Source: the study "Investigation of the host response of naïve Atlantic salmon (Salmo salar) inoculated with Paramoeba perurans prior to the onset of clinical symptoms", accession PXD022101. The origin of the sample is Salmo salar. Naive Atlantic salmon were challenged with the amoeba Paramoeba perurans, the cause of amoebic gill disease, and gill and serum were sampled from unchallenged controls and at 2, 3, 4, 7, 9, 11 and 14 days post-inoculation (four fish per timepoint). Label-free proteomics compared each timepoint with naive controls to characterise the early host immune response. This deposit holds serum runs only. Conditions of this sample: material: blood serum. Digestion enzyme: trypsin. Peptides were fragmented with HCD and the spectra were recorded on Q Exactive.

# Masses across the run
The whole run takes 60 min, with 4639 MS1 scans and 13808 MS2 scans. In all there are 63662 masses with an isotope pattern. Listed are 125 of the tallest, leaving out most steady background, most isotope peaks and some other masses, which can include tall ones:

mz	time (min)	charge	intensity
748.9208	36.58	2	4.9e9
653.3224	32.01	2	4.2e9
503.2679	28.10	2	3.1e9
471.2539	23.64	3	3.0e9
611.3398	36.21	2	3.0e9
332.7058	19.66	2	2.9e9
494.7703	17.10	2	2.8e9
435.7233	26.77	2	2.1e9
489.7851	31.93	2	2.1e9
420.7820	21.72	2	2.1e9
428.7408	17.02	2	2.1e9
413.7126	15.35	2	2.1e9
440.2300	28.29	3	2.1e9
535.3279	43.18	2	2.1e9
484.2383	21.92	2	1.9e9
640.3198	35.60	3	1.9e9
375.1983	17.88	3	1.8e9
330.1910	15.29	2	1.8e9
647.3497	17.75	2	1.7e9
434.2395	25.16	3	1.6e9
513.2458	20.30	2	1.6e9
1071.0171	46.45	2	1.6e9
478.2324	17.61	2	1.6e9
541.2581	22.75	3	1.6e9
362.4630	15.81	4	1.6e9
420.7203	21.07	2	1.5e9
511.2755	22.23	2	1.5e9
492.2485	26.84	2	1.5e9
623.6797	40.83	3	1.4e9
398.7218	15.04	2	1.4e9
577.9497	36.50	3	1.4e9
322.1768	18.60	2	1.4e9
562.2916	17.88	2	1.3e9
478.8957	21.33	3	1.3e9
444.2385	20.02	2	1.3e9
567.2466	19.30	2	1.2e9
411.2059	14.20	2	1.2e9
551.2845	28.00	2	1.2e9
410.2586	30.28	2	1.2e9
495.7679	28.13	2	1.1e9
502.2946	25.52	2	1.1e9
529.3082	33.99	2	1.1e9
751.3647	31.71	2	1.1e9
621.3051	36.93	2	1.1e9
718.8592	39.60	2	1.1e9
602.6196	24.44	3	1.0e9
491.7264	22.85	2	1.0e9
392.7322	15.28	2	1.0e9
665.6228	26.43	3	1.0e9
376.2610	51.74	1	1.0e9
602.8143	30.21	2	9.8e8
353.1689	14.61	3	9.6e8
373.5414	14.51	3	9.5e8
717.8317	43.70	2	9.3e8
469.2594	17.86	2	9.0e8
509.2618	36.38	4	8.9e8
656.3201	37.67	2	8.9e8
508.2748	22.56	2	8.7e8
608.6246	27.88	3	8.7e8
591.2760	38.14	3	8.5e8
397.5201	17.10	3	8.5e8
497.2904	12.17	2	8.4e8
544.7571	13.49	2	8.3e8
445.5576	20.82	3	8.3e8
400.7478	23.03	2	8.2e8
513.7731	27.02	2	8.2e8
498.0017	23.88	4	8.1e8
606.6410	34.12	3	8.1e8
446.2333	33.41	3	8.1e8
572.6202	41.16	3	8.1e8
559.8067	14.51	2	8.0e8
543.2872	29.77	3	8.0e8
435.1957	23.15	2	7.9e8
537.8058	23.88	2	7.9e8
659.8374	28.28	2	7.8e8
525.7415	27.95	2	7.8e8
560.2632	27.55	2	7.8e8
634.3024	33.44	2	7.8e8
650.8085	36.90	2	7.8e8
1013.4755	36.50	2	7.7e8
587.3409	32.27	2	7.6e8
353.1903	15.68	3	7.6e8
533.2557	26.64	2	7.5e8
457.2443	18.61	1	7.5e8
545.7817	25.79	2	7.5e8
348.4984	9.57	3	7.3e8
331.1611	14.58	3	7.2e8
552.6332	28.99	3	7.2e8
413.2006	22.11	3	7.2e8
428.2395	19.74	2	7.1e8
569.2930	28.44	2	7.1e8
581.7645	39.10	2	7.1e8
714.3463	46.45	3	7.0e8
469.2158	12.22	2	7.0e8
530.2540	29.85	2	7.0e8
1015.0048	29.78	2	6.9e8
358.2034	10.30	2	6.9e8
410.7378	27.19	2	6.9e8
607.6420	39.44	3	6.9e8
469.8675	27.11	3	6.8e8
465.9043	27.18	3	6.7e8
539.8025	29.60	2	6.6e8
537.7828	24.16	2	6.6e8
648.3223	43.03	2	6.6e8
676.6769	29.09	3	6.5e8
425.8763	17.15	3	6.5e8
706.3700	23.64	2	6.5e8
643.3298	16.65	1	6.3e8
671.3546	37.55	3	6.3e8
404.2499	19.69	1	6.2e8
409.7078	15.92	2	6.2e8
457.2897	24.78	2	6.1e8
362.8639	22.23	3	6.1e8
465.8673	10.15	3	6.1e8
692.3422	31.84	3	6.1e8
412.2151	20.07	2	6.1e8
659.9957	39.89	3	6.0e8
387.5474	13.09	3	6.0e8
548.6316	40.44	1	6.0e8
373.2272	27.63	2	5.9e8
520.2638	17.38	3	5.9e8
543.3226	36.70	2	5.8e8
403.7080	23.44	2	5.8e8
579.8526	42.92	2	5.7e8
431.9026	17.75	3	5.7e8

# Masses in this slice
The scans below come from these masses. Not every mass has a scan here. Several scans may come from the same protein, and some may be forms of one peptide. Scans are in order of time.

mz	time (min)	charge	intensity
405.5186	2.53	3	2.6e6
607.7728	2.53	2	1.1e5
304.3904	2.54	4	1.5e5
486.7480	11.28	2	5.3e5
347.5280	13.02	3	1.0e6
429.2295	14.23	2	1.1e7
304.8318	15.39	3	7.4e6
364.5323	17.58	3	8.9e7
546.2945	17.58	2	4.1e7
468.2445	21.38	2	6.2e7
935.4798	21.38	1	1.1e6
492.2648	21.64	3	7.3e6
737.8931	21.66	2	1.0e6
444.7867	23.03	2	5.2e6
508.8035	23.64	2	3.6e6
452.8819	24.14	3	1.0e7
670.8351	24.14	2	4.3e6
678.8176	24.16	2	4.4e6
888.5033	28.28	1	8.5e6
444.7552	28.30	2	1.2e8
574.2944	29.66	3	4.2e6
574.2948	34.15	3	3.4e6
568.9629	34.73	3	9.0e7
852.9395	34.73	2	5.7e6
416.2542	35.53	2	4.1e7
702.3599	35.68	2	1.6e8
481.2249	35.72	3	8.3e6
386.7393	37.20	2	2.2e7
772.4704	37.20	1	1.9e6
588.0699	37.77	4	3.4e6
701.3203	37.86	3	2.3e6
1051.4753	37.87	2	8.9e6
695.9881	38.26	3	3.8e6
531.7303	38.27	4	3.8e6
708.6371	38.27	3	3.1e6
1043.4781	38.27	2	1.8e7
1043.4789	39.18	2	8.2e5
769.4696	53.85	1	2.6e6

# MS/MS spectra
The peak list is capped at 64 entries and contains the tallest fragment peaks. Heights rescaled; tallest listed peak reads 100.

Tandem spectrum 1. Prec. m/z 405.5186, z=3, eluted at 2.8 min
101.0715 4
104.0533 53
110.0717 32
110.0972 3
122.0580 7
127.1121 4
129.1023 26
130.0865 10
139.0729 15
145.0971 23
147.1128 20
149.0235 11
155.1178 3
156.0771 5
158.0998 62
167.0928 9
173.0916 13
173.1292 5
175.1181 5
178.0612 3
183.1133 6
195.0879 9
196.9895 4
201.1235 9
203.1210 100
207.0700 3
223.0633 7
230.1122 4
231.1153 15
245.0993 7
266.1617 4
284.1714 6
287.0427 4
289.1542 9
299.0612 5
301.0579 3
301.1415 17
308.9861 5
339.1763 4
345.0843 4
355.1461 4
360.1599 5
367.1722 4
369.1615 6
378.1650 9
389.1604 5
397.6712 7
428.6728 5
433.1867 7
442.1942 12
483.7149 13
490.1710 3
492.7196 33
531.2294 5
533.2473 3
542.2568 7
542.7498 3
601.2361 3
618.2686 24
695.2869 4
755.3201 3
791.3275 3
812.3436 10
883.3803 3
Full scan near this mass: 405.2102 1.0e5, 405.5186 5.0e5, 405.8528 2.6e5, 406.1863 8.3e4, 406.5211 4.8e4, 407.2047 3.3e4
Leading candidate: MVTAGHSC(cam)SHK [99%]
Ions assigned:
147.1128 → y1
284.1714 → y2
531.2294 → y4
618.2686 → y5
755.3201 → y6
378.1650 → y6²⁺
812.3436 → y7
883.3803 → y8
442.1942 → y8²⁺
492.7196 → y9²⁺
542.2568 → y10²⁺
231.1153 → b2
129.1023 → y1-H2O
130.0865 → y1-NH3
266.1617 → y2-H2O
601.2361 → y5-NH3
369.1615 → y6-H2O²⁺
397.6712 → y7-H2O²⁺
433.1867 → y8-H2O²⁺
483.7149 → y9-H2O²⁺
533.2473 → y10-H2O²⁺
203.1210 → a2
145.0971 → internal TA-CO
167.0928 → internal GH-CO
173.0916 → internal TA
173.1292 → internal VT-CO
183.1133 → internal VT-H2O
195.0879 → internal GH
201.1235 → internal VT
230.1122 → internal TAG
367.1722 → internal TAGH
104.0533 → imm. M
110.0717 → imm. H

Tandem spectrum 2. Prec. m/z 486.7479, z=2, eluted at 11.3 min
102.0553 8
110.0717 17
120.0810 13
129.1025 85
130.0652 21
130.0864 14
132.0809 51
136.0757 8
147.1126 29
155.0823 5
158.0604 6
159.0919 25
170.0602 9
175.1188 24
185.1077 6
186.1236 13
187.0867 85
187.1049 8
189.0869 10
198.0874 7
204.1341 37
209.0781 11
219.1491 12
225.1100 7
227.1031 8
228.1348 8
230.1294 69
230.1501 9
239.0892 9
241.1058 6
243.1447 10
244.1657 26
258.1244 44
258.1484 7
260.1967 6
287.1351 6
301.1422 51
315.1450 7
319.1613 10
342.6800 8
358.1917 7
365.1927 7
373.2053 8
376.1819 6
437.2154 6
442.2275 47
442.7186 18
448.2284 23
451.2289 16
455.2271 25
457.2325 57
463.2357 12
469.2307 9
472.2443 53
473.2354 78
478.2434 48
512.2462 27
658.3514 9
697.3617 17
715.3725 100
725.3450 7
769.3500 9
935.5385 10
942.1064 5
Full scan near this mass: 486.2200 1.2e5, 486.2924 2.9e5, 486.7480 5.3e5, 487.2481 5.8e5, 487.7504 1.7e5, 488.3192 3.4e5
Leading candidate: AWGGKPGN(deam)GK [99%]
Ions assigned:
147.1126 → y1
204.1341 → y2
319.1613 → y3
376.1819 → y4
473.2354 → y5
658.3514 → y7
715.3725 → y8
358.1917 → y8²⁺
451.2289 → y9²⁺
258.1244 → b2
315.1450 → b3
129.1025 → y1-H2O
130.0864 → y1-NH3
186.1236 → y2-H2O
187.1049 → y2-NH3
442.7186 → y9-NH3²⁺
230.1294 → a2
243.1447 → internal GGK
159.0919 → imm. W

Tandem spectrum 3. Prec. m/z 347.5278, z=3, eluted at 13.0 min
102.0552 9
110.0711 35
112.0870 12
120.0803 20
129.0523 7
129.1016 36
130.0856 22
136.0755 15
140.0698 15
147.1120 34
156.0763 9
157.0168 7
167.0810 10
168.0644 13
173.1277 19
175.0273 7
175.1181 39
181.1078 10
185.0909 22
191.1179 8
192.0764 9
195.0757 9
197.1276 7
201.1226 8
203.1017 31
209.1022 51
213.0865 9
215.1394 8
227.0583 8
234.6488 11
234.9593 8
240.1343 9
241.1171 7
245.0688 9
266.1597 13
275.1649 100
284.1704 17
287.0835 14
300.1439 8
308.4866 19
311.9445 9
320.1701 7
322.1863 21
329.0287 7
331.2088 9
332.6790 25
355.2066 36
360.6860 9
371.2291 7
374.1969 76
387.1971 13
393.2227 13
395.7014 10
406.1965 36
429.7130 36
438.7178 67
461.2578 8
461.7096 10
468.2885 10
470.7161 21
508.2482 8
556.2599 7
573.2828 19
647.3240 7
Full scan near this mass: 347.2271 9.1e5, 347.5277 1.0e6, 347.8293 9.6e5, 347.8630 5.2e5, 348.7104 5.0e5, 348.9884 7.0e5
Leading candidate: KELSDIAHK [99%]
Ions assigned:
147.1120 → y1
284.1704 → y2
355.2066 → y3
468.2885 → y4
234.6488 → y4²⁺
371.2291 → b3
573.2828 → b5
129.1016 → y1-H2O
130.0856 → y1-NH3
266.1597 → y2-H2O
240.1343 → b2-H2O
241.1171 → b2-NH3
556.2599 → b5-NH3
102.0552 → imm. E
110.0711 → imm. H

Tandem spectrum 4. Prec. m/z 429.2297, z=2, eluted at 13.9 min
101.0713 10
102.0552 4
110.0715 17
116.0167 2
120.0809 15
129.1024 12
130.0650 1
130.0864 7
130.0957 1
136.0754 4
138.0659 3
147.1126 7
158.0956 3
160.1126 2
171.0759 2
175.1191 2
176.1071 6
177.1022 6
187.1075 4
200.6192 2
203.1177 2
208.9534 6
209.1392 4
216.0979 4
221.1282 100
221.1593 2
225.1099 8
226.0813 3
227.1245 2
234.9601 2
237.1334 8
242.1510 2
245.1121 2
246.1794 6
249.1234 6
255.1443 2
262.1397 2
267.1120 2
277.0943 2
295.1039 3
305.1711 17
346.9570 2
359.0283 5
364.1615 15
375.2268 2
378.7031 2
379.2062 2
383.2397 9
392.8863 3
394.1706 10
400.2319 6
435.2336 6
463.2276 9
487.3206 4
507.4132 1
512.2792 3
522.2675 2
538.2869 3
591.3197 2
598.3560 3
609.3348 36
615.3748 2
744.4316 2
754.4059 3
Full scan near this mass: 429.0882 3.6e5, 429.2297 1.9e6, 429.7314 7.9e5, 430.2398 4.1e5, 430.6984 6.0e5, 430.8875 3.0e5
Leading candidate: TFPEHVK [99%]
Ions assigned:
147.1126 → y1
246.1794 → y2
383.2397 → y3
512.2792 → y4
609.3348 → y5
305.1711 → y5²⁺
378.7031 → y6²⁺
249.1234 → b2
129.1024 → y1-H2O
130.0864 → y1-NH3
591.3197 → y5-H2O
221.1282 → a2
209.1392 → internal HV-CO
237.1334 → internal HV
364.1615 → internal PEH
463.2276 → internal PEHV
102.0552 → imm. E
110.0715 → imm. H
120.0809 → imm. F

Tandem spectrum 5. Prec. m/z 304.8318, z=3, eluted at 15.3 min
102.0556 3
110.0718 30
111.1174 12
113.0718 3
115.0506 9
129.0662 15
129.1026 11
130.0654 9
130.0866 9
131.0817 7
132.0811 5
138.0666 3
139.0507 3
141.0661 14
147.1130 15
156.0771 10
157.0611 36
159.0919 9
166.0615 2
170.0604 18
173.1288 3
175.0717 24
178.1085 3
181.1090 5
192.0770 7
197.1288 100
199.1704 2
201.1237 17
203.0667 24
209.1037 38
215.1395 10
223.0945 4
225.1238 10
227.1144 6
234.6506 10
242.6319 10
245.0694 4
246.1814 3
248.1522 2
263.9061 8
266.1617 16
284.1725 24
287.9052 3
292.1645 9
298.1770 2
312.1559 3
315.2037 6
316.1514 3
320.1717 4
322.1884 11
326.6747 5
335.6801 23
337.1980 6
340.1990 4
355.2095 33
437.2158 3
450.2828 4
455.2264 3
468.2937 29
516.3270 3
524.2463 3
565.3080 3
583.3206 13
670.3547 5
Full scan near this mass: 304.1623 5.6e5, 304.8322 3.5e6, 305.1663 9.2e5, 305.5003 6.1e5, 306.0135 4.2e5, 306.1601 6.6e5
Relative to scan 3, the neutral mass is about 128.09 Da lighter. Recurring here: that scan's y1, y2, y3, y4 and y4²⁺.
Leading candidate: ELSDIAHK [99%]
Ions assigned:
147.1130 → y1
284.1725 → y2
355.2095 → y3
178.1085 → y3²⁺
468.2937 → y4
234.6506 → y4²⁺
583.3206 → y5
292.1645 → y5²⁺
670.3547 → y6
335.6801 → y6²⁺
129.1026 → y1-H2O
130.0866 → y1-NH3
266.1617 → y2-H2O
337.1980 → y3-H2O
450.2828 → y4-H2O
565.3080 → y5-H2O
326.6747 → y6-H2O²⁺
225.1238 → b2-H2O
312.1559 → b3-H2O
102.0556 → a1
215.1395 → a2
316.1514 → internal LSD
322.1884 → internal IAH
437.2158 → internal DIAH
110.0718 → imm. H

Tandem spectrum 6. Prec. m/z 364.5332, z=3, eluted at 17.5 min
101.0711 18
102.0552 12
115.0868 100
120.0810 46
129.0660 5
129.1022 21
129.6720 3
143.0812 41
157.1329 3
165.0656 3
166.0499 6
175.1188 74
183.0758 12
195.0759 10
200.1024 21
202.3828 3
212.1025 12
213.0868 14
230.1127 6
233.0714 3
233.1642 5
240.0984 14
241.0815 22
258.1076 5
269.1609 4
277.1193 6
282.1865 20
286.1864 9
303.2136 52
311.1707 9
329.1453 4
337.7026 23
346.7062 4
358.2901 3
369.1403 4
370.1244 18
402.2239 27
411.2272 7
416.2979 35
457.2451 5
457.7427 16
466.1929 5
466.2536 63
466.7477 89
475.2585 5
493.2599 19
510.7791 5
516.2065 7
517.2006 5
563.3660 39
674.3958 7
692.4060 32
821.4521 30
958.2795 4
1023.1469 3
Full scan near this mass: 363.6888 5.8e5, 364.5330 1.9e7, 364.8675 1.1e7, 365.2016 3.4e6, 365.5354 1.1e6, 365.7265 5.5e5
Leading candidate: AAQEEFIKR [99%]
Ions assigned:
175.1188 → y1
303.2136 → y2
416.2979 → y3
563.3660 → y4
282.1865 → y4²⁺
692.4060 → y5
346.7062 → y5²⁺
821.4521 → y6
411.2272 → y6²⁺
475.2585 → y7²⁺
510.7791 → y8²⁺
143.0812 → b2
286.1864 → y2-NH3
674.3958 → y5-H2O
337.7026 → y5-H2O²⁺
402.2239 → y6-H2O²⁺
466.2536 → y7-H2O²⁺
466.7477 → y7-NH3²⁺
115.0868 → a2
200.1024 → internal AQ
230.1127 → internal QE-CO
240.0984 → internal QE-H2O
258.1076 → internal QE
277.1193 → internal EF
329.1453 → internal AQE
101.0711 → imm. Q
102.0552 → imm. E
120.0810 → imm. F

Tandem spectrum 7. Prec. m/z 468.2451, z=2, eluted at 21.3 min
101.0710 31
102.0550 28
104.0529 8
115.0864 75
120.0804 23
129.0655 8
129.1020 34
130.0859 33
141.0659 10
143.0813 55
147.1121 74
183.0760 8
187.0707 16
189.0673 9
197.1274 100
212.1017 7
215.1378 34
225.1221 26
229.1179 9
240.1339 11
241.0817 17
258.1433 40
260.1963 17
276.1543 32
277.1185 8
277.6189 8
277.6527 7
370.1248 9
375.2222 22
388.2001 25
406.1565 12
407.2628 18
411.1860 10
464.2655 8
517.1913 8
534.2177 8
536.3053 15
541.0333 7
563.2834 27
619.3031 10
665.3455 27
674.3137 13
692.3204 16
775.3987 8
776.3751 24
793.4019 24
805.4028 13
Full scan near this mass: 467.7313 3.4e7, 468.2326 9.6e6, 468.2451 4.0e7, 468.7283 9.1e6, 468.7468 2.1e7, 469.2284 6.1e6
Relative to scan 6, the neutral mass is about 156.10 Da lighter. The peaks in common include that scan's b2. Moved by the same mass: scan 6's y2 to 147.1121 (y1 here), y3 to 260.1963 (y2 here), y4 to 407.2628 (y3 here), y5 to 536.3053 (y4 here), y6 to 665.3455 (y5 here).
Leading candidate: AAQEEFIK [99%]
Ions assigned:
147.1121 → y1
260.1963 → y2
407.2628 → y3
536.3053 → y4
665.3455 → y5
793.4019 → y6
143.0813 → b2
129.1020 → y1-H2O
130.0859 → y1-NH3
775.3987 → y6-H2O
776.3751 → y6-NH3
388.2001 → y6-H2O²⁺
115.0864 → a2
277.1185 → internal EF
406.1565 → internal EEF
534.2177 → internal QEEF
101.0710 → imm. Q
102.0550 → imm. E
120.0804 → imm. F
Probable second peptide in the scan: ELEGMVEK (2+), giving y2 276.1543, y3 375.2222, y5 563.2834, y6 692.3204, y7 805.4028

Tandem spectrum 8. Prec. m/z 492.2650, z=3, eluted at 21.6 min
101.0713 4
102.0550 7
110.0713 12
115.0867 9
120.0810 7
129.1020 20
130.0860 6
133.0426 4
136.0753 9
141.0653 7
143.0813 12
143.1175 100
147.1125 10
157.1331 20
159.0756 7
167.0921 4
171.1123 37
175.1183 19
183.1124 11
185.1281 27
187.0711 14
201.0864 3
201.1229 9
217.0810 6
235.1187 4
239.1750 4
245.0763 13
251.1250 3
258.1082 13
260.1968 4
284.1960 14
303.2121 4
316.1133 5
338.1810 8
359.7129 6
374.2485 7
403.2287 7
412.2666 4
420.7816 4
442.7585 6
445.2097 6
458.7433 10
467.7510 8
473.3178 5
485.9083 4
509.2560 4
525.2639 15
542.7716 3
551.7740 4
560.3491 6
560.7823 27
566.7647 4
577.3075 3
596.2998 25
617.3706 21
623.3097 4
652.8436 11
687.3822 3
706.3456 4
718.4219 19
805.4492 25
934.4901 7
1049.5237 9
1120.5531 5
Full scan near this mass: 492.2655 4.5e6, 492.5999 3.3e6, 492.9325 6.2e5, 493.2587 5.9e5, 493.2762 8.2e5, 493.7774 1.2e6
Leading candidate: GILAADESTGSVAKR [99%]
Ions assigned:
175.1183 → y1
303.2121 → y2
374.2485 → y3
473.3178 → y4
560.3491 → y5
617.3706 → y6
718.4219 → y7
359.7129 → y7²⁺
805.4492 → y8
403.2287 → y8²⁺
934.4901 → y9
467.7510 → y9²⁺
1049.5237 → y10
525.2639 → y10²⁺
1120.5531 → y11
560.7823 → y11²⁺
596.2998 → y12²⁺
652.8436 → y13²⁺
171.1123 → b2
284.1960 → b3
458.7433 → y9-H2O²⁺
551.7740 → y11-H2O²⁺
143.1175 → a2
115.0867 → internal AA-CO
141.0653 → internal TG-H2O
143.0813 → internal AA
157.1331 → internal LA-CO
159.0756 → internal TG
185.1281 → internal LA
187.0711 → internal AD
217.0810 → internal ES
245.0763 → internal DE
258.1082 → internal AAD
316.1133 → internal ADE
102.0550 → imm. E

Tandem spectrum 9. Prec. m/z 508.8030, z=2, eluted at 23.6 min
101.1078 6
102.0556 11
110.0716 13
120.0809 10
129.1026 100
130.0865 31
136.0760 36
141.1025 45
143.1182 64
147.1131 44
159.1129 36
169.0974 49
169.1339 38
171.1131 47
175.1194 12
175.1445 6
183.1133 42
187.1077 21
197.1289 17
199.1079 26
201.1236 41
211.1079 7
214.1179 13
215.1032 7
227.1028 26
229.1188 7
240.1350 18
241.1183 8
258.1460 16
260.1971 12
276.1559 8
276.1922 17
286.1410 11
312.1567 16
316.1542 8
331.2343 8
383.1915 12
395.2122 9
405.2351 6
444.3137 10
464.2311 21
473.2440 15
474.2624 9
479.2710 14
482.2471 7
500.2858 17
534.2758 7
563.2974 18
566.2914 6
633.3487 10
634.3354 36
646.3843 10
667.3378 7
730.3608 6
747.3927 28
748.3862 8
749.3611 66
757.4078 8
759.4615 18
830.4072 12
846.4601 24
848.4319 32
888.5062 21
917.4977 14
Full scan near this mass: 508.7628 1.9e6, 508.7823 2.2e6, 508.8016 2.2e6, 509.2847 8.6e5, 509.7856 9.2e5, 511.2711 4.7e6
Leading candidate: KELSDIALK [99%]
Ions assigned:
147.1131 → y1
260.1971 → y2
331.2343 → y3
444.3137 → y4
646.3843 → y6
759.4615 → y7
888.5062 → y8
258.1460 → b2
757.4078 → b7
129.1026 → y1-H2O
130.0865 → y1-NH3
240.1350 → b2-H2O
241.1183 → b2-NH3
101.1078 → a1
500.2858 → prec-NH3²⁺
102.0556 → imm. E
Probable second peptide in the scan: APVDAVMTGR (2+), giving b2 169.0974, y1 175.1194, b4 383.1915, y4 464.2311, y5 563.2974, y6 634.3354, y7 749.3611, y8 848.4319

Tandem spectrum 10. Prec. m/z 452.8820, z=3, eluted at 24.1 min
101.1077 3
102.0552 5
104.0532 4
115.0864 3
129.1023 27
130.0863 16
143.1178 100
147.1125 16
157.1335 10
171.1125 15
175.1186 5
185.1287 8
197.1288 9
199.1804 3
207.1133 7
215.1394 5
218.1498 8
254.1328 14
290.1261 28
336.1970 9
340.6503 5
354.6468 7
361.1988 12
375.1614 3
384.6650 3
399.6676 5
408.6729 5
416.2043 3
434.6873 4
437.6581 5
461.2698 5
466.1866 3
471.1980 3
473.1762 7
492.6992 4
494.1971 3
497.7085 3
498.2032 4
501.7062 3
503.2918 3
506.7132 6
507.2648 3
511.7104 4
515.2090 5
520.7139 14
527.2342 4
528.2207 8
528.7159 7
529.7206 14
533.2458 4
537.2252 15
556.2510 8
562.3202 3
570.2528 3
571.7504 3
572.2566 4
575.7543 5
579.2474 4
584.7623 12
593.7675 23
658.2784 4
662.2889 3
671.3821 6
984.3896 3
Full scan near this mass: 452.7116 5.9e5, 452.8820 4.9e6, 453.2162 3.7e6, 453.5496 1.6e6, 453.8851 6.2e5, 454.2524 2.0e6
Relative to scan 8, the neutral mass is about 118.15 Da lighter. Shared peaks include scan 8's b2. Shifted by that mass, divided by the ion's charge: scan 8's y10²⁺ to 466.1866 (y9²⁺ here), y11²⁺ to 501.7062 (y10²⁺ here), y12²⁺ to 537.2252 (y11²⁺ here), y13²⁺ to 593.7675 (y12²⁺ here).
Leading candidate: GILAADESTGSVAK and a calcium ion in place of two protons (+37.947 Da), position not fixed by the fragments [90%]
Ions assigned:
147.1125 → y1
218.1498 → y2
461.2698 → y5
562.3202 → y6
466.1866 → y9²⁺
501.7062 → y10²⁺
537.2252 → y11²⁺
593.7675 → y12²⁺
171.1125 → b2
579.2474 → b6
129.1023 → y1-H2O
130.0863 → y1-NH3
984.3896 → y10-H2O
492.6992 → y10-H2O²⁺
528.2207 → y11-H2O²⁺
528.7159 → y11-NH3²⁺
584.7623 → y12-H2O²⁺
143.1178 → a2
157.1335 → internal LA-CO
185.1287 → internal LA
101.1077 → imm. K
102.0552 → imm. E

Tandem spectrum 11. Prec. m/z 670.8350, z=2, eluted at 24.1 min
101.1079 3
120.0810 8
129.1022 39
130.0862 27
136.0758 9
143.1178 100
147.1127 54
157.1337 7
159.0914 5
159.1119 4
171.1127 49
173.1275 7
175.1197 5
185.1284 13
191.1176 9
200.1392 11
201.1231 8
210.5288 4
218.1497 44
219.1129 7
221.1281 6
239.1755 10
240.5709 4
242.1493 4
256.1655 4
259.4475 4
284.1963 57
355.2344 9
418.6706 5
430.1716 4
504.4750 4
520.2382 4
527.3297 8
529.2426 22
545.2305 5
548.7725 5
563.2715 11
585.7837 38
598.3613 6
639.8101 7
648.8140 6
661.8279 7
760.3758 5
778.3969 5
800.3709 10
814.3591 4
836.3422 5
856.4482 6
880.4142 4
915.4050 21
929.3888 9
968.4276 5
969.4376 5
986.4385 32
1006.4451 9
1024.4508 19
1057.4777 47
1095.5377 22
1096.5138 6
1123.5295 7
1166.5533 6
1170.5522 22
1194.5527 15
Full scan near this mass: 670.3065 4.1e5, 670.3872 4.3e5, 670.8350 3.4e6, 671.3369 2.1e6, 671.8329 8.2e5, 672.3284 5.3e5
Compared with scan 10, the neutral mass is about 15.97 Da lighter. Recurring here: that scan's b2, y1 and y2. Shifted by that mass, divided by the ion's charge: that scan's y11²⁺ to 529.2426, y12²⁺ to 585.7837.
Leading candidate: GILAADESTGSVAK and a sodium ion in place of a proton (+21.982 Da), position not fixed by the fragments [90%]
Ions assigned:
147.1127 → y1
218.1497 → y2
778.3969 → y8
915.4050 → y9
986.4385 → y10
1057.4777 → y11
529.2426 → y11²⁺
1170.5522 → y12
585.7837 → y12²⁺
171.1127 → b2
284.1963 → b3
355.2344 → b4
1024.4508 → b11
1123.5295 → b12
1194.5527 → b13
129.1022 → y1-H2O
130.0862 → y1-NH3
200.1392 → y2-H2O
201.1231 → y2-NH3
760.3758 → y8-H2O
968.4276 → y10-H2O
520.2382 → y11-H2O²⁺
1006.4451 → b11-H2O
143.1178 → a2
661.8279 → prec-H2O²⁺
157.1337 → internal LA-CO
185.1284 → internal LA
256.1655 → internal LAA
101.1079 → imm. K
969.4376 → y10-H2O 13C

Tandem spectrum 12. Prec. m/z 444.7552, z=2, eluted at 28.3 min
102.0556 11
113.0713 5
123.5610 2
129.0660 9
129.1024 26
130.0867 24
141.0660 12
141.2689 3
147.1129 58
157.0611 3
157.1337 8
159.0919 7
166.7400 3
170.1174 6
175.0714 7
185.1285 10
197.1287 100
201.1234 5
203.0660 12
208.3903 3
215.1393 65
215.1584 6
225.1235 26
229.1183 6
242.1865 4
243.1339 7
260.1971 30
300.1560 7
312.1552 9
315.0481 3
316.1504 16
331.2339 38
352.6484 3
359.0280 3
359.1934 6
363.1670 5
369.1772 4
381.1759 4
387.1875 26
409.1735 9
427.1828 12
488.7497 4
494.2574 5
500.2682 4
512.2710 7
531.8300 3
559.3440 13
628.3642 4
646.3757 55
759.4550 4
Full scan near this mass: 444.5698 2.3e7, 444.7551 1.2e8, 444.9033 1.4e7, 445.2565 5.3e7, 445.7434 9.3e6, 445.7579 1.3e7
Relative to scan 9, the neutral mass is about 128.10 Da lighter. Recurring here: that scan's y1, y2, y3, y6 and y7.
Leading candidate: ELSDIALK [99%]
Ions assigned:
147.1129 → y1
260.1971 → y2
331.2339 → y3
559.3440 → y5
646.3757 → y6
759.4550 → y7
243.1339 → b2
129.1024 → y1-H2O
130.0867 → y1-NH3
242.1865 → y2-H2O
628.3642 → y6-H2O
225.1235 → b2-H2O
312.1552 → b3-H2O
427.1828 → b4-H2O
102.0556 → a1
215.1393 → a2
157.1337 → internal IA-CO
175.0714 → internal SD-CO
185.1285 → internal IA
201.1234 → internal LS
203.0660 → internal SD
229.1183 → internal DI
300.1560 → internal DIA
316.1504 → internal LSD
387.1875 → internal SDIA

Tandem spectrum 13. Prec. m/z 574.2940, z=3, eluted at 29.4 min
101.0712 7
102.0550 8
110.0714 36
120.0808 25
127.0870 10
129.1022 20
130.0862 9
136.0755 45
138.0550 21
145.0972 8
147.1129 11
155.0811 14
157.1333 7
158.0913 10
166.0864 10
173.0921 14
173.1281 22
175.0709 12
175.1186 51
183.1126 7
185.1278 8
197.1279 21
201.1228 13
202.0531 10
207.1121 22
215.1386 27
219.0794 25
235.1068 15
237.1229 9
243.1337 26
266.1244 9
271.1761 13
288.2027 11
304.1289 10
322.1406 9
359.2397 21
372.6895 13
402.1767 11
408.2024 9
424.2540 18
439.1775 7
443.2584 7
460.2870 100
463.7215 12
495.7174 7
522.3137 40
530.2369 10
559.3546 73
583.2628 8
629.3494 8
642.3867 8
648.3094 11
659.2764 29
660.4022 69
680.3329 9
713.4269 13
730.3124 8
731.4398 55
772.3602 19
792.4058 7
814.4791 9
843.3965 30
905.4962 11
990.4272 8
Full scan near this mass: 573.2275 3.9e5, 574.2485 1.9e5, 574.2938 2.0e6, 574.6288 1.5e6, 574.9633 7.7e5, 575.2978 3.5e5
Leading candidate: YTHQEIAM(ox)ATVTALR [99%]
Ions assigned:
175.1186 → y1
288.2027 → y2
359.2397 → y3
460.2870 → y4
559.3546 → y5
660.4022 → y6
731.4398 → y7
402.1767 → b3
530.2369 → b4
659.2764 → b5
772.3602 → b6
843.3965 → b7
990.4272 → b8
495.7174 → b8²⁺
158.0913 → y1-NH3
271.1761 → y2-NH3
443.2584 → y4-NH3
642.3867 → y6-H2O
713.4269 → y7-H2O
814.4791 → y8-CH4SO
237.1229 → a2
145.0972 → internal AT-CO
155.0811 → internal AT-H2O
157.1333 → internal IA-CO
173.0921 → internal AT
173.1281 → internal TV-CO
183.1126 → internal TV-H2O
185.1278 → internal IA
201.1228 → internal TV
215.1386 → internal EI-CO
219.0794 → internal AM(ox)
243.1337 → internal EI
266.1244 → internal HQ
101.0712 → imm. Q
102.0550 → imm. E
110.0714 → imm. H
136.0755 → imm. Y

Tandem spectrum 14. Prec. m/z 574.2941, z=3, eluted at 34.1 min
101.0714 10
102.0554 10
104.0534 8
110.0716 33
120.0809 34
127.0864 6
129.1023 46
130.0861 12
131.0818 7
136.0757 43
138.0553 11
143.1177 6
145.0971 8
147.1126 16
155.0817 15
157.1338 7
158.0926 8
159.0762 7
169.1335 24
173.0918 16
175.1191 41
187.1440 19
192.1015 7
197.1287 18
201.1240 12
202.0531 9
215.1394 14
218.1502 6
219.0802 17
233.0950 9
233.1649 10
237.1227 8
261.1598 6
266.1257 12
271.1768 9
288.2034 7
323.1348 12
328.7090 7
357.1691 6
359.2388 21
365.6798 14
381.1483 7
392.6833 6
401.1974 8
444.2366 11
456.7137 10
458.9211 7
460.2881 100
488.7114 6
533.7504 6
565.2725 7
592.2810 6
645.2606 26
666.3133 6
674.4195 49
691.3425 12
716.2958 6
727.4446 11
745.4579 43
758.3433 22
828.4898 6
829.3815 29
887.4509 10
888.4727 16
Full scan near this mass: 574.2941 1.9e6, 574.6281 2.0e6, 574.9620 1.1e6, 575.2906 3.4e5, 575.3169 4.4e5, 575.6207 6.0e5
Leading candidate: YTHQDIAM(ox)ATITALR [99%]
Ions assigned:
175.1191 → y1
288.2034 → y2
359.2388 → y3
460.2881 → y4
674.4195 → y6
745.4579 → y7
645.2606 → b5
323.1348 → b5²⁺
758.3433 → b6
829.3815 → b7
488.7114 → b8²⁺
158.0926 → y1-NH3
271.1768 → y2-NH3
328.7090 → y6-H2O²⁺
727.4446 → y7-H2O
828.4898 → y8-CH4SO
237.1227 → a2
145.0971 → internal AT-CO
155.0817 → internal AT-H2O
173.0918 → internal AT
187.1440 → internal TI-CO
197.1287 → internal TI-H2O
215.1394 → internal TI
219.0802 → internal AM(ox)
266.1257 → internal HQ
381.1483 → internal HQD
101.0714 → imm. Q
104.0534 → imm. M
110.0716 → imm. H
136.0757 → imm. Y

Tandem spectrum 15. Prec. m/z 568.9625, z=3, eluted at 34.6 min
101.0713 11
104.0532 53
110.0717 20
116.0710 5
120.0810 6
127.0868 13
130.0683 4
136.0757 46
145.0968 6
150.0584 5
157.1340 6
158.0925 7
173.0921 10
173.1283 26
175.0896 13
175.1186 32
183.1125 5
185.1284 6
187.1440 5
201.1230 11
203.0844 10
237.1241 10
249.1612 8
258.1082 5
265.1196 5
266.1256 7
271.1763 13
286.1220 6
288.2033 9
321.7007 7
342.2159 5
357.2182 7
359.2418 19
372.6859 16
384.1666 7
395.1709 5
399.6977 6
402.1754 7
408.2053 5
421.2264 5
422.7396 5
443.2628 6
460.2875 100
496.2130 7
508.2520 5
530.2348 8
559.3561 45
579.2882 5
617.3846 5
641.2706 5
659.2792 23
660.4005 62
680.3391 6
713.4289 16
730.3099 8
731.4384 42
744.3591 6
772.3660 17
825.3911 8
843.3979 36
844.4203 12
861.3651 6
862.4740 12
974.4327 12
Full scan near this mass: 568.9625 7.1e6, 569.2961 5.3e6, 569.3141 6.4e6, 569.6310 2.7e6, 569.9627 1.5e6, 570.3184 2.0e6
Against scan 13, this peptide measures about 15.99 Da lighter. Shared peaks include scan 13's b7, y1, y2, y3, y4, y5, y6 and y7. Shifted by that mass: that scan's b8 to 974.4327.
Leading candidate: YTHQEIAMATVTALR [99%]
Ions assigned:
175.1186 → y1
288.2033 → y2
359.2418 → y3
460.2875 → y4
559.3561 → y5
660.4005 → y6
731.4384 → y7
862.4740 → y8
265.1196 → b2
402.1754 → b3
530.2348 → b4
659.2792 → b5
772.3660 → b6
843.3979 → b7
974.4327 → b8
158.0925 → y1-NH3
271.1763 → y2-NH3
342.2159 → y3-NH3
443.2628 → y4-NH3
321.7007 → y6-H2O²⁺
713.4289 → y7-H2O
357.2182 → y7-H2O²⁺
422.7396 → y8-H2O²⁺
384.1666 → b3-H2O
641.2706 → b5-H2O
825.3911 → b7-H2O
237.1241 → a2
145.0968 → internal AT-CO
157.1340 → internal IA-CO
173.0921 → internal AT
173.1283 → internal TV-CO
175.0896 → internal AM-CO
183.1125 → internal TV-H2O
185.1284 → internal IA
201.1230 → internal TV
203.0844 → internal AM
258.1082 → internal QE
266.1256 → internal HQ
496.2130 → internal THQE
508.2520 → internal HQEI
101.0713 → imm. Q
104.0532 → imm. M
110.0717 → imm. H
136.0757 → imm. Y

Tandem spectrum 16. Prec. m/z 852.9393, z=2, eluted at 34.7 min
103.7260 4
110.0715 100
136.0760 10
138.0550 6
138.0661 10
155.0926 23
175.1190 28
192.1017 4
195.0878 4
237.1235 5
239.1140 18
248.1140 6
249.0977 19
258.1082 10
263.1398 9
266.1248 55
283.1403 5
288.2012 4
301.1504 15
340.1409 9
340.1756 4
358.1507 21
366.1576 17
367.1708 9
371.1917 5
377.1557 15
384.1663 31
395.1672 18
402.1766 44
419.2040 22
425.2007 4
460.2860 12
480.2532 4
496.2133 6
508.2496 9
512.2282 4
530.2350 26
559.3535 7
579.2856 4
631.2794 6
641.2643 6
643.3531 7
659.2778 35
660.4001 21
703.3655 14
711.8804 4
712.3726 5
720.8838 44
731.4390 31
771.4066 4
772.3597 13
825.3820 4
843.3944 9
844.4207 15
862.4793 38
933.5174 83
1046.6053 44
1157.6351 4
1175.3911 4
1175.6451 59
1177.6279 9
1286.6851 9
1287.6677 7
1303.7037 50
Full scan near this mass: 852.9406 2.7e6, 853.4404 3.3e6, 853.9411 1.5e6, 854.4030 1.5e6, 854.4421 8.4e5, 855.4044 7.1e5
Same neutral mass as scan 15, in a different charge state and at about the same time. Shared peaks include that scan's b7, y1, y2, y4, y5, y6, y7 and y8.
Leading candidate: YTHQEIAMATVTALR [99%]
Ions assigned:
175.1190 → y1
288.2012 → y2
460.2860 → y4
559.3535 → y5
660.4001 → y6
731.4390 → y7
862.4793 → y8
933.5174 → y9
1046.6053 → y10
1175.6451 → y11
1303.7037 → y12
720.8838 → y13²⁺
771.4066 → y14²⁺
402.1766 → b3
530.2350 → b4
659.2778 → b5
772.3597 → b6
843.3944 → b7
1157.6351 → y11-H2O
1286.6851 → y12-NH3
643.3531 → y12-H2O²⁺
711.8804 → y13-H2O²⁺
712.3726 → y13-NH3²⁺
384.1663 → b3-H2O
512.2282 → b4-H2O
641.2643 → b5-H2O
825.3820 → b7-H2O
237.1235 → a2
631.2794 → a5
844.4207 → prec-NH3²⁺
239.1140 → internal TH
258.1082 → internal QE
266.1248 → internal HQ
367.1708 → internal THQ
371.1917 → internal QEI
377.1557 → internal HQE-H2O
395.1672 → internal HQE
496.2133 → internal THQE
508.2496 → internal HQEI
110.0715 → imm. H
136.0760 → imm. Y

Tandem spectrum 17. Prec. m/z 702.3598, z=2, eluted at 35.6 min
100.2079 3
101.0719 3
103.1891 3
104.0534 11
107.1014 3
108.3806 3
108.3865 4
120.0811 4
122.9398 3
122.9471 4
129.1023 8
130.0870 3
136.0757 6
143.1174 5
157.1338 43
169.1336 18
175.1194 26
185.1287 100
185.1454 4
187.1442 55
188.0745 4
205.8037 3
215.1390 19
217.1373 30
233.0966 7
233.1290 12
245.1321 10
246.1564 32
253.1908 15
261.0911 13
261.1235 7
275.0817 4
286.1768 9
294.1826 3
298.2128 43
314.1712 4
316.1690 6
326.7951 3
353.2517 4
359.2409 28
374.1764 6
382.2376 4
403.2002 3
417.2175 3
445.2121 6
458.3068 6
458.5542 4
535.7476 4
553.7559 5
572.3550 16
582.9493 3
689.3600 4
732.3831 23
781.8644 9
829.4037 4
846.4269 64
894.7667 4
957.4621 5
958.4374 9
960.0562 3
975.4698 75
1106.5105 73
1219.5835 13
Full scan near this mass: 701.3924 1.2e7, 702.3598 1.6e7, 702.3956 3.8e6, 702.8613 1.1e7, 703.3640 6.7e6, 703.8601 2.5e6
Leading candidate: LAIMENC(cam)NVLAR [99%]
Ions assigned:
175.1194 → y1
246.1564 → y2
359.2409 → y3
458.3068 → y4
572.3550 → y5
732.3831 → y6
846.4269 → y7
975.4698 → y8
1106.5105 → y9
553.7559 → y9²⁺
1219.5835 → y10
185.1287 → b2
298.2128 → b3
829.4037 → y7-NH3
957.4621 → y8-H2O
958.4374 → y8-NH3
157.1338 → a2
217.1373 → internal IM-CO
233.0966 → internal ME-CO
245.1321 → internal IM
261.0911 → internal ME
275.0817 → internal NC(cam)
316.1690 → internal AIM
374.1764 → internal IME
445.2121 → internal AIME
104.0534 → imm. M

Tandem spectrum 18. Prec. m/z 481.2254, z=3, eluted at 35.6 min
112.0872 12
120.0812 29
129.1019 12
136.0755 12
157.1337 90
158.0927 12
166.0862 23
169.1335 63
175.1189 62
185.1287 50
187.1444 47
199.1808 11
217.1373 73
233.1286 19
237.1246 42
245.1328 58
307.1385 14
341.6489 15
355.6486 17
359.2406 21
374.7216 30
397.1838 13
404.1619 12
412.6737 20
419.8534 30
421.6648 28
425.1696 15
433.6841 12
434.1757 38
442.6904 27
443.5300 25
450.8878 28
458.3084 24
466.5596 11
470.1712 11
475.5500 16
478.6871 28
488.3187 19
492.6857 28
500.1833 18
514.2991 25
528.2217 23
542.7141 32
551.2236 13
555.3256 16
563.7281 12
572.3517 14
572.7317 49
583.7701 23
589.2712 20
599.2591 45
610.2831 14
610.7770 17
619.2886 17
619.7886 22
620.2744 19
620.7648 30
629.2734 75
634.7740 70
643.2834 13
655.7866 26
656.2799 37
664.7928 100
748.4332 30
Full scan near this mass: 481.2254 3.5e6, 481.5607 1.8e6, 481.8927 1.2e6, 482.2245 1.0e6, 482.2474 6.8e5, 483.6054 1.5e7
Against scan 17, the neutral mass is about 37.95 Da heavier. Shared peaks include that scan's b2, y1, y3, y4 and y5. Moved by the same mass, divided by the ion's charge: that scan's y9²⁺ to 572.7317.
Leading candidate: LAIMENC(cam)NVLAR plus a calcium ion in place of two protons (+37.947 Da), site not determined [90%]
Ions assigned:
175.1189 → y1
359.2406 → y3
458.3084 → y4
572.3517 → y5
572.7317 → y9²⁺
629.2734 → y10²⁺
419.8534 → y10³⁺
664.7928 → y11²⁺
443.5300 → y11³⁺
185.1287 → b2
158.0927 → y1-NH3
555.3256 → y5-NH3
563.7281 → y9-H2O²⁺
620.2744 → y10-H2O²⁺
620.7648 → y10-NH3²⁺
655.7866 → y11-H2O²⁺
656.2799 → y11-NH3²⁺
157.1337 → a2
475.5500 → prec-NH3³⁺
112.0872 → imm. R-NH3

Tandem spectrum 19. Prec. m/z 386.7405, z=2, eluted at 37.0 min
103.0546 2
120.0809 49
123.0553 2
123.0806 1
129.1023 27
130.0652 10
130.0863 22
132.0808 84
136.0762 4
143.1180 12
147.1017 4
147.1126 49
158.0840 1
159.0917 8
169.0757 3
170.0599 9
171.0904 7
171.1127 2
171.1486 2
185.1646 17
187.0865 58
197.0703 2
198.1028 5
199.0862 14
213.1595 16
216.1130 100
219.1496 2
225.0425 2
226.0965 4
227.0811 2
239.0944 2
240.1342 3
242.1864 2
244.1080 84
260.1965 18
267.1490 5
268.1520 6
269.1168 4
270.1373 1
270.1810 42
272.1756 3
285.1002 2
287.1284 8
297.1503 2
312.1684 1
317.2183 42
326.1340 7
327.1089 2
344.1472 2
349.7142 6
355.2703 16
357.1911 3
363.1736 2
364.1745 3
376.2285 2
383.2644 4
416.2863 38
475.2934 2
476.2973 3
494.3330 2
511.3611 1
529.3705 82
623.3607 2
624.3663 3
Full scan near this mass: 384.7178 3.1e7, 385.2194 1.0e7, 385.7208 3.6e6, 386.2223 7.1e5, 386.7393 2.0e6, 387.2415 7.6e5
Leading candidate: GWLVGIK [99%]
Ions assigned:
147.1126 → y1
260.1965 → y2
317.2183 → y3
416.2863 → y4
529.3705 → y5
244.1080 → b2
357.1911 → b3
129.1023 → y1-H2O
130.0863 → y1-NH3
242.1864 → y2-H2O
349.7142 → y6-NH3²⁺
226.0965 → b2-H2O
216.1130 → a2
143.1180 → internal GI-CO
171.1127 → internal GI
185.1646 → internal LV-CO
213.1595 → internal LV
270.1810 → internal LVG
383.2644 → internal LVGI
159.0917 → imm. W

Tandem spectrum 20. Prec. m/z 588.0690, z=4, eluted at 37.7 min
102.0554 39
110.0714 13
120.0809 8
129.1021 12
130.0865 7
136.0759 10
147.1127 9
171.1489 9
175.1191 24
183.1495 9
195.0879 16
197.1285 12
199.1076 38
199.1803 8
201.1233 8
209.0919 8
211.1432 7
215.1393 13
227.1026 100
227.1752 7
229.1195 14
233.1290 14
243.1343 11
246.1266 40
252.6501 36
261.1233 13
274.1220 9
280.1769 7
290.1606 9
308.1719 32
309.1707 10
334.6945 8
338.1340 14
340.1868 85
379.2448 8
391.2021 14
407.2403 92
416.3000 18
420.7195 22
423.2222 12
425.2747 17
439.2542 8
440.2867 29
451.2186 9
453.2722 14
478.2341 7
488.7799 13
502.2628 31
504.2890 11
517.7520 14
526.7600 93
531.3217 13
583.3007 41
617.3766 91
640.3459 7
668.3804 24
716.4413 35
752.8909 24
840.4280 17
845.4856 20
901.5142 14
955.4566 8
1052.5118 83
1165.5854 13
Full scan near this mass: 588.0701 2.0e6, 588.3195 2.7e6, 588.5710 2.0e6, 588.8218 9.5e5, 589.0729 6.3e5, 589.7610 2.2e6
Leading candidate: HGIVPIVEPEILPDGDHDLKR [99%]
Ions assigned:
175.1191 → y1
416.3000 → y3
531.3217 → y4
668.3804 → y5
334.6945 → y5²⁺
840.4280 → y7
420.7195 → y7²⁺
955.4566 → y8
478.2341 → y8²⁺
1052.5118 → y9
526.7600 → y9²⁺
1165.5854 → y10
583.3007 → y10²⁺
752.8909 → y13²⁺
502.2628 → y13³⁺
195.0879 → b2
308.1719 → b3
407.2403 → b4
504.2890 → b5
252.6501 → b5²⁺
617.3766 → b6
716.4413 → b7
845.4856 → b8
517.7520 → y9-H2O²⁺
290.1606 → b3-H2O
280.1769 → a3
379.2448 → a4
183.1495 → internal PI-CO
197.1285 → internal VP
199.1076 → internal EP-CO
199.1803 → internal IL-CO
201.1233 → internal VE-CO
209.0919 → internal EP-H2O
211.1432 → internal PI
215.1393 → internal EI-CO
227.1026 → internal EP
227.1752 → internal IL
229.1195 → internal VE
243.1343 → internal EI
340.1868 → internal PEI
439.2542 → internal PIVE
453.2722 → internal PEIL
102.0554 → imm. E
110.0714 → imm. H

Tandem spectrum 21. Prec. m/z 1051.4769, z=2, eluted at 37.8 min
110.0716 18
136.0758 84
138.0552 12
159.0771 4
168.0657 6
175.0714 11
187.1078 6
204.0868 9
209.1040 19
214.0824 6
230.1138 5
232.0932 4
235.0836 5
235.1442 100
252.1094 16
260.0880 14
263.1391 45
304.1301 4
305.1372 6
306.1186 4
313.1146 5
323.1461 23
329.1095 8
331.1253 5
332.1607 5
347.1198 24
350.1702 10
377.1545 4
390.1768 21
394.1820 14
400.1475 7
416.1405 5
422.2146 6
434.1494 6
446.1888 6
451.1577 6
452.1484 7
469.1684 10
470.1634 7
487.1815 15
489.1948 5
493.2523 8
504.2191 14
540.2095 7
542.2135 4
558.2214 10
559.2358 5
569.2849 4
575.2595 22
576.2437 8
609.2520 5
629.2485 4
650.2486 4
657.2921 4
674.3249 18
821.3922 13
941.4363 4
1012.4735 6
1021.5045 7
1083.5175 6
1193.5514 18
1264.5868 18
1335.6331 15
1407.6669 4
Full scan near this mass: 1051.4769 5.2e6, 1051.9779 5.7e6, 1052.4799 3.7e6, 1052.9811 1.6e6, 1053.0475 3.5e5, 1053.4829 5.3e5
Leading candidate: YVSSGDSAAAGDSLFVANHAY [99%]
Ions assigned:
390.1768 → y3
504.2191 → y4
575.2595 → y5
674.3249 → y6
821.3922 → y7
1021.5045 → y9
1193.5514 → y11
1264.5868 → y12
1335.6331 → y13
263.1391 → b2
350.1702 → b3
609.2520 → b6
657.2921 → y6-NH3
332.1607 → b3-H2O
235.1442 → a2
159.0771 → internal SA
175.0714 → internal SS
187.1078 → internal VS
209.1040 → internal HA
214.0824 → internal SSG-H2O
230.1138 → internal SAA
232.0932 → internal SSG
252.1094 → internal NH
260.0880 → internal SGD
323.1461 → internal ANH
331.1253 → internal GDSA
347.1198 → internal SSGD
394.1820 → internal ANHA
422.2146 → internal VANH
110.0716 → imm. H
136.0758 → imm. Y

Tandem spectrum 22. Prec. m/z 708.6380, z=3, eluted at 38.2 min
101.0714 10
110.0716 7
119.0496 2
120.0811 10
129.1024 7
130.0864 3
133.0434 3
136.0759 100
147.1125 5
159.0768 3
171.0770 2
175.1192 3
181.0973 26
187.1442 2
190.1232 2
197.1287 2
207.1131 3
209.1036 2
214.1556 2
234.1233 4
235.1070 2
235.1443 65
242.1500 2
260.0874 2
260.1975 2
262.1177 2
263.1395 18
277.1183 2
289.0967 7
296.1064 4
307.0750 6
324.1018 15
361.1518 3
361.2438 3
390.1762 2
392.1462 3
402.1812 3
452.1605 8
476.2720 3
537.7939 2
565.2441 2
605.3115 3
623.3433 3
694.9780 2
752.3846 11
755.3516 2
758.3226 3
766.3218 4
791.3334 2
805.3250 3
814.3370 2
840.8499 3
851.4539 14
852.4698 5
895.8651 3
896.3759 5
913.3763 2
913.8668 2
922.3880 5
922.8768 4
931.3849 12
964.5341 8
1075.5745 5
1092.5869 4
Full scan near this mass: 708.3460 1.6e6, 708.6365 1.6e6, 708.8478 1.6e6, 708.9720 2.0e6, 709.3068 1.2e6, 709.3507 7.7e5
Leading candidate: no confident match

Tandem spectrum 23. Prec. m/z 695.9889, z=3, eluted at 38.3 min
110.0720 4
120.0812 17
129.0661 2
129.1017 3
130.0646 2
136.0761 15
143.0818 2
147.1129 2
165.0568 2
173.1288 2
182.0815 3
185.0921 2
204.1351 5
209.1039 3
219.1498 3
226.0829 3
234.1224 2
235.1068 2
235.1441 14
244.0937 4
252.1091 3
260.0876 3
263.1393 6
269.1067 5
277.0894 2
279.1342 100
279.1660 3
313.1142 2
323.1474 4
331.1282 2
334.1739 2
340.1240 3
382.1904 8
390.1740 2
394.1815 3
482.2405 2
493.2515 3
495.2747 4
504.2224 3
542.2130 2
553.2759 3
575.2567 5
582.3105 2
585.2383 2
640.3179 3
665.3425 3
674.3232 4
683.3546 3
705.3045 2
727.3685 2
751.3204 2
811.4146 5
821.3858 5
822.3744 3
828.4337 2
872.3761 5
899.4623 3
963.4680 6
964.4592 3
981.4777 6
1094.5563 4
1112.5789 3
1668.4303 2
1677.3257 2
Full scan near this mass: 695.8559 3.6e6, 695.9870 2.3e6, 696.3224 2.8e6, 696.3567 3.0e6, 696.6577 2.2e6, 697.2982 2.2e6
Leading candidate: YVASGDSAAAGDSLFVANHAY [99%]
Ions assigned:
182.0815 → y1
390.1740 → y3
504.2224 → y4
575.2567 → y5
674.3232 → y6
821.3858 → y7
263.1393 → b2
334.1739 → b3
751.3204 → b8
822.3744 → b9
235.1068 → y2-H2O
235.1441 → a2
244.0937 → internal AGD
260.0876 → internal SGD
323.1474 → internal ANH
394.1815 → internal ANHA
110.0720 → imm. H
120.0812 → imm. F
136.0761 → imm. Y

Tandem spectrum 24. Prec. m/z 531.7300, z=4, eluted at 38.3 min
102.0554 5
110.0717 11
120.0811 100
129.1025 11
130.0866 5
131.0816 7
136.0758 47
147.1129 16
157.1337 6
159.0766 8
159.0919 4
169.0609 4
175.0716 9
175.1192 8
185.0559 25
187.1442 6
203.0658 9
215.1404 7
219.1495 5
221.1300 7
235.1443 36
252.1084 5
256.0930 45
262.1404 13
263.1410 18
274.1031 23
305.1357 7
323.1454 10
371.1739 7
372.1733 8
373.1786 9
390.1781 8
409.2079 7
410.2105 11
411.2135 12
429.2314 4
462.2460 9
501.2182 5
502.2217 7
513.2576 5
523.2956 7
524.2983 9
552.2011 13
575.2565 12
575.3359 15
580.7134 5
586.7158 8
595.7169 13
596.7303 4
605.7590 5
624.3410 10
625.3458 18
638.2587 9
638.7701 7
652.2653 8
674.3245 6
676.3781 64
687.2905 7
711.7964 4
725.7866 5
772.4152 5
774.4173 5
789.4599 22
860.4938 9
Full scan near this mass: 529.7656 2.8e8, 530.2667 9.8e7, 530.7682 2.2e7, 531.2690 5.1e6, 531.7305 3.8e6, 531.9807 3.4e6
Leading candidate: YVASGDSAAAGDSLFVANHAY + a calcium ion in place of two protons (+37.947 Da) (site open) [40%]
Ions assigned:
390.1781 → y3
575.2565 → y5
674.3245 → y6
687.2905 → y13²⁺
263.1410 → b2
235.1443 → a2
256.0930 → internal DSA-H2O
274.1031 → internal DSA
323.1454 → internal ANH
110.0717 → imm. H
120.0811 → imm. F
136.0758 → imm. Y

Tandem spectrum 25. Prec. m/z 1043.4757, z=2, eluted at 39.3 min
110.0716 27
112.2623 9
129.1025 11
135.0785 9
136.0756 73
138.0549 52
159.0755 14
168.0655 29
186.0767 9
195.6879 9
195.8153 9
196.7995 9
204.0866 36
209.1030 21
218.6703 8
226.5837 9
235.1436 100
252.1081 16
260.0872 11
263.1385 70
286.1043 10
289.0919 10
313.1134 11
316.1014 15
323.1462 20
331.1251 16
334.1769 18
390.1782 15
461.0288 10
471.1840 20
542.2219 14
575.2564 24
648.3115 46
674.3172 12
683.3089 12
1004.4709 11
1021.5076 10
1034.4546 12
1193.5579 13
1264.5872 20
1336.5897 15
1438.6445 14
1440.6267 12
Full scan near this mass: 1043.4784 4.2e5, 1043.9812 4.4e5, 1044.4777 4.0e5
Same neutral mass as scan 23, in a different charge state. Shared peaks include scan 23's b2, b3, y3, y5 and y6.
Leading candidate: YVASGDSAAAGDSLFVANHAY [90%]
Ions assigned:
390.1782 → y3
575.2564 → y5
674.3172 → y6
1021.5076 → y9
1193.5579 → y11
1264.5872 → y12
263.1385 → b2
334.1769 → b3
1004.4709 → y9-NH3
235.1436 → a2
159.0755 → internal AS
209.1030 → internal HA
252.1081 → internal NH
260.0872 → internal SGD
323.1462 → internal ANH
331.1251 → internal ASGD
110.0716 → imm. H
136.0756 → imm. Y

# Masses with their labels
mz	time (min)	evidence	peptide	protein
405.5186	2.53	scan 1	MVTAGHSC(cam)SHK	Fructose-bisphosphate aldolase A (B5DGM7)
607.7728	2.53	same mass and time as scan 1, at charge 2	MVTAGHSC(cam)SHK	Fructose-bisphosphate aldolase A (B5DGM7)
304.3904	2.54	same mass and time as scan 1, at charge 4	MVTAGHSC(cam)SHK	Fructose-bisphosphate aldolase A (B5DGM7)
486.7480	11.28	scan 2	AWGGKPGN(deam)GK	Fructose-bisphosphate aldolase A (B5DGM7)
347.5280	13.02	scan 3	KELSDIAHK	a variant or close relative of Fructose-bisphosphate aldolase A (B5DGM7)
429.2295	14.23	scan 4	TFPEHVK	Fructose-bisphosphate aldolase A (B5DGM7)
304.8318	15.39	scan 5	ELSDIAHK	a variant or close relative of Fructose-bisphosphate aldolase A (B5DGM7)
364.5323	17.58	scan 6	AAQEEFIKR	Fructose-bisphosphate aldolase A (B5DGM7)
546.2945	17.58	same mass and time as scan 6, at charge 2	AAQEEFIKR	Fructose-bisphosphate aldolase A (B5DGM7)
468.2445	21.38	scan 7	AAQEEFIK	Fructose-bisphosphate aldolase A (B5DGM7)
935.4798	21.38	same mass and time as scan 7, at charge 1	AAQEEFIK	Fructose-bisphosphate aldolase A (B5DGM7)
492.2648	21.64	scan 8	GILAADESTGSVAKR	Fructose-bisphosphate aldolase A (B5DGM7)
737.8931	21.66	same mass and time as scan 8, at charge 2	GILAADESTGSVAKR	Fructose-bisphosphate aldolase A (B5DGM7)
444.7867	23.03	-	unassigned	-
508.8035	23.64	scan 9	KELSDIALK	Fructose-bisphosphate aldolase A (B5DGM7)
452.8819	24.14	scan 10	GILAADESTGSVAK with a calcium ion in place of two protons (+37.947 Da) (unlocalised)	Fructose-bisphosphate aldolase A (B5DGM7)
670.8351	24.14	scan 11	GILAADESTGSVAK with a sodium ion in place of a proton (+21.982 Da); the site is not settled	Fructose-bisphosphate aldolase A (B5DGM7)
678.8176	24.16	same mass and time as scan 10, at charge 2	GILAADESTGSVAK, carrying a calcium ion in place of two protons (+37.947 Da) at an undetermined site	Fructose-bisphosphate aldolase A (B5DGM7)
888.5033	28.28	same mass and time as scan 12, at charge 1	ELSDIALK	Fructose-bisphosphate aldolase A (B5DGM7)
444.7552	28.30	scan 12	ELSDIALK	Fructose-bisphosphate aldolase A (B5DGM7)
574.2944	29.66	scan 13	YTHQEIAM(ox)ATVTALR	Fructose-bisphosphate aldolase A (B5DGM7)
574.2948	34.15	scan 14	YTHQDIAM(ox)ATITALR	a variant or close relative of Fructose-bisphosphate aldolase A (B5DGM7)
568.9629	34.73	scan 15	YTHQEIAMATVTALR	Fructose-bisphosphate aldolase A (B5DGM7)
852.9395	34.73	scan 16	YTHQEIAMATVTALR	Fructose-bisphosphate aldolase A (B5DGM7)
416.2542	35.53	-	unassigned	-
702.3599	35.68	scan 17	LAIMENC(cam)NVLAR	Fructose-bisphosphate aldolase A (B5DGM7)
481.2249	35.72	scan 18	LAIMENC(cam)NVLAR and a calcium ion in place of two protons (+37.947 Da), position not fixed by the fragments	Fructose-bisphosphate aldolase A (B5DGM7)
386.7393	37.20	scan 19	GWLVGIK	a variant or close relative of Fructose-bisphosphate aldolase A (B5DGM7)
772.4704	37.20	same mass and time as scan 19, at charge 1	GWLVGIK	a variant or close relative of Fructose-bisphosphate aldolase A (B5DGM7)
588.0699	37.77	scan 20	HGIVPIVEPEILPDGDHDLKR	Fructose-bisphosphate aldolase A (B5DGM7)
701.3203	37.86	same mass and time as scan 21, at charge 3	YVSSGDSAAAGDSLFVANHAY	a variant or close relative of Fructose-bisphosphate aldolase A (B5DGM7)
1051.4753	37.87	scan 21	YVSSGDSAAAGDSLFVANHAY	a variant or close relative of Fructose-bisphosphate aldolase A (B5DGM7)
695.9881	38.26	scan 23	YVASGDSAAAGDSLFVANHAY	Fructose-bisphosphate aldolase A (B5DGM7)
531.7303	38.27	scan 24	YVASGDSAAAGDSLFVANHAY, carrying a calcium ion in place of two protons (+37.947 Da) at an undetermined site (only a guess)	Fructose-bisphosphate aldolase A (B5DGM7), if the peptide is right
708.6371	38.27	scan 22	unassigned	-
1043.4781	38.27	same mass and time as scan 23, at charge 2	YVASGDSAAAGDSLFVANHAY	Fructose-bisphosphate aldolase A (B5DGM7)
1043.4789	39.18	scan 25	YVASGDSAAAGDSLFVANHAY	Fructose-bisphosphate aldolase A (B5DGM7)
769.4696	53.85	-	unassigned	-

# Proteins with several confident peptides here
- Scans 1, 2, 3, 4, 5, 6, 7, 8, 9, 10, 11, 12, 13, 14, 15, 16, 17, 18, 19, 20, 21, 23 and 25: 18 peptides of Fructose-bisphosphate aldolase A (B5DGM7) or of its close relatives. Scan 24 may belong here too.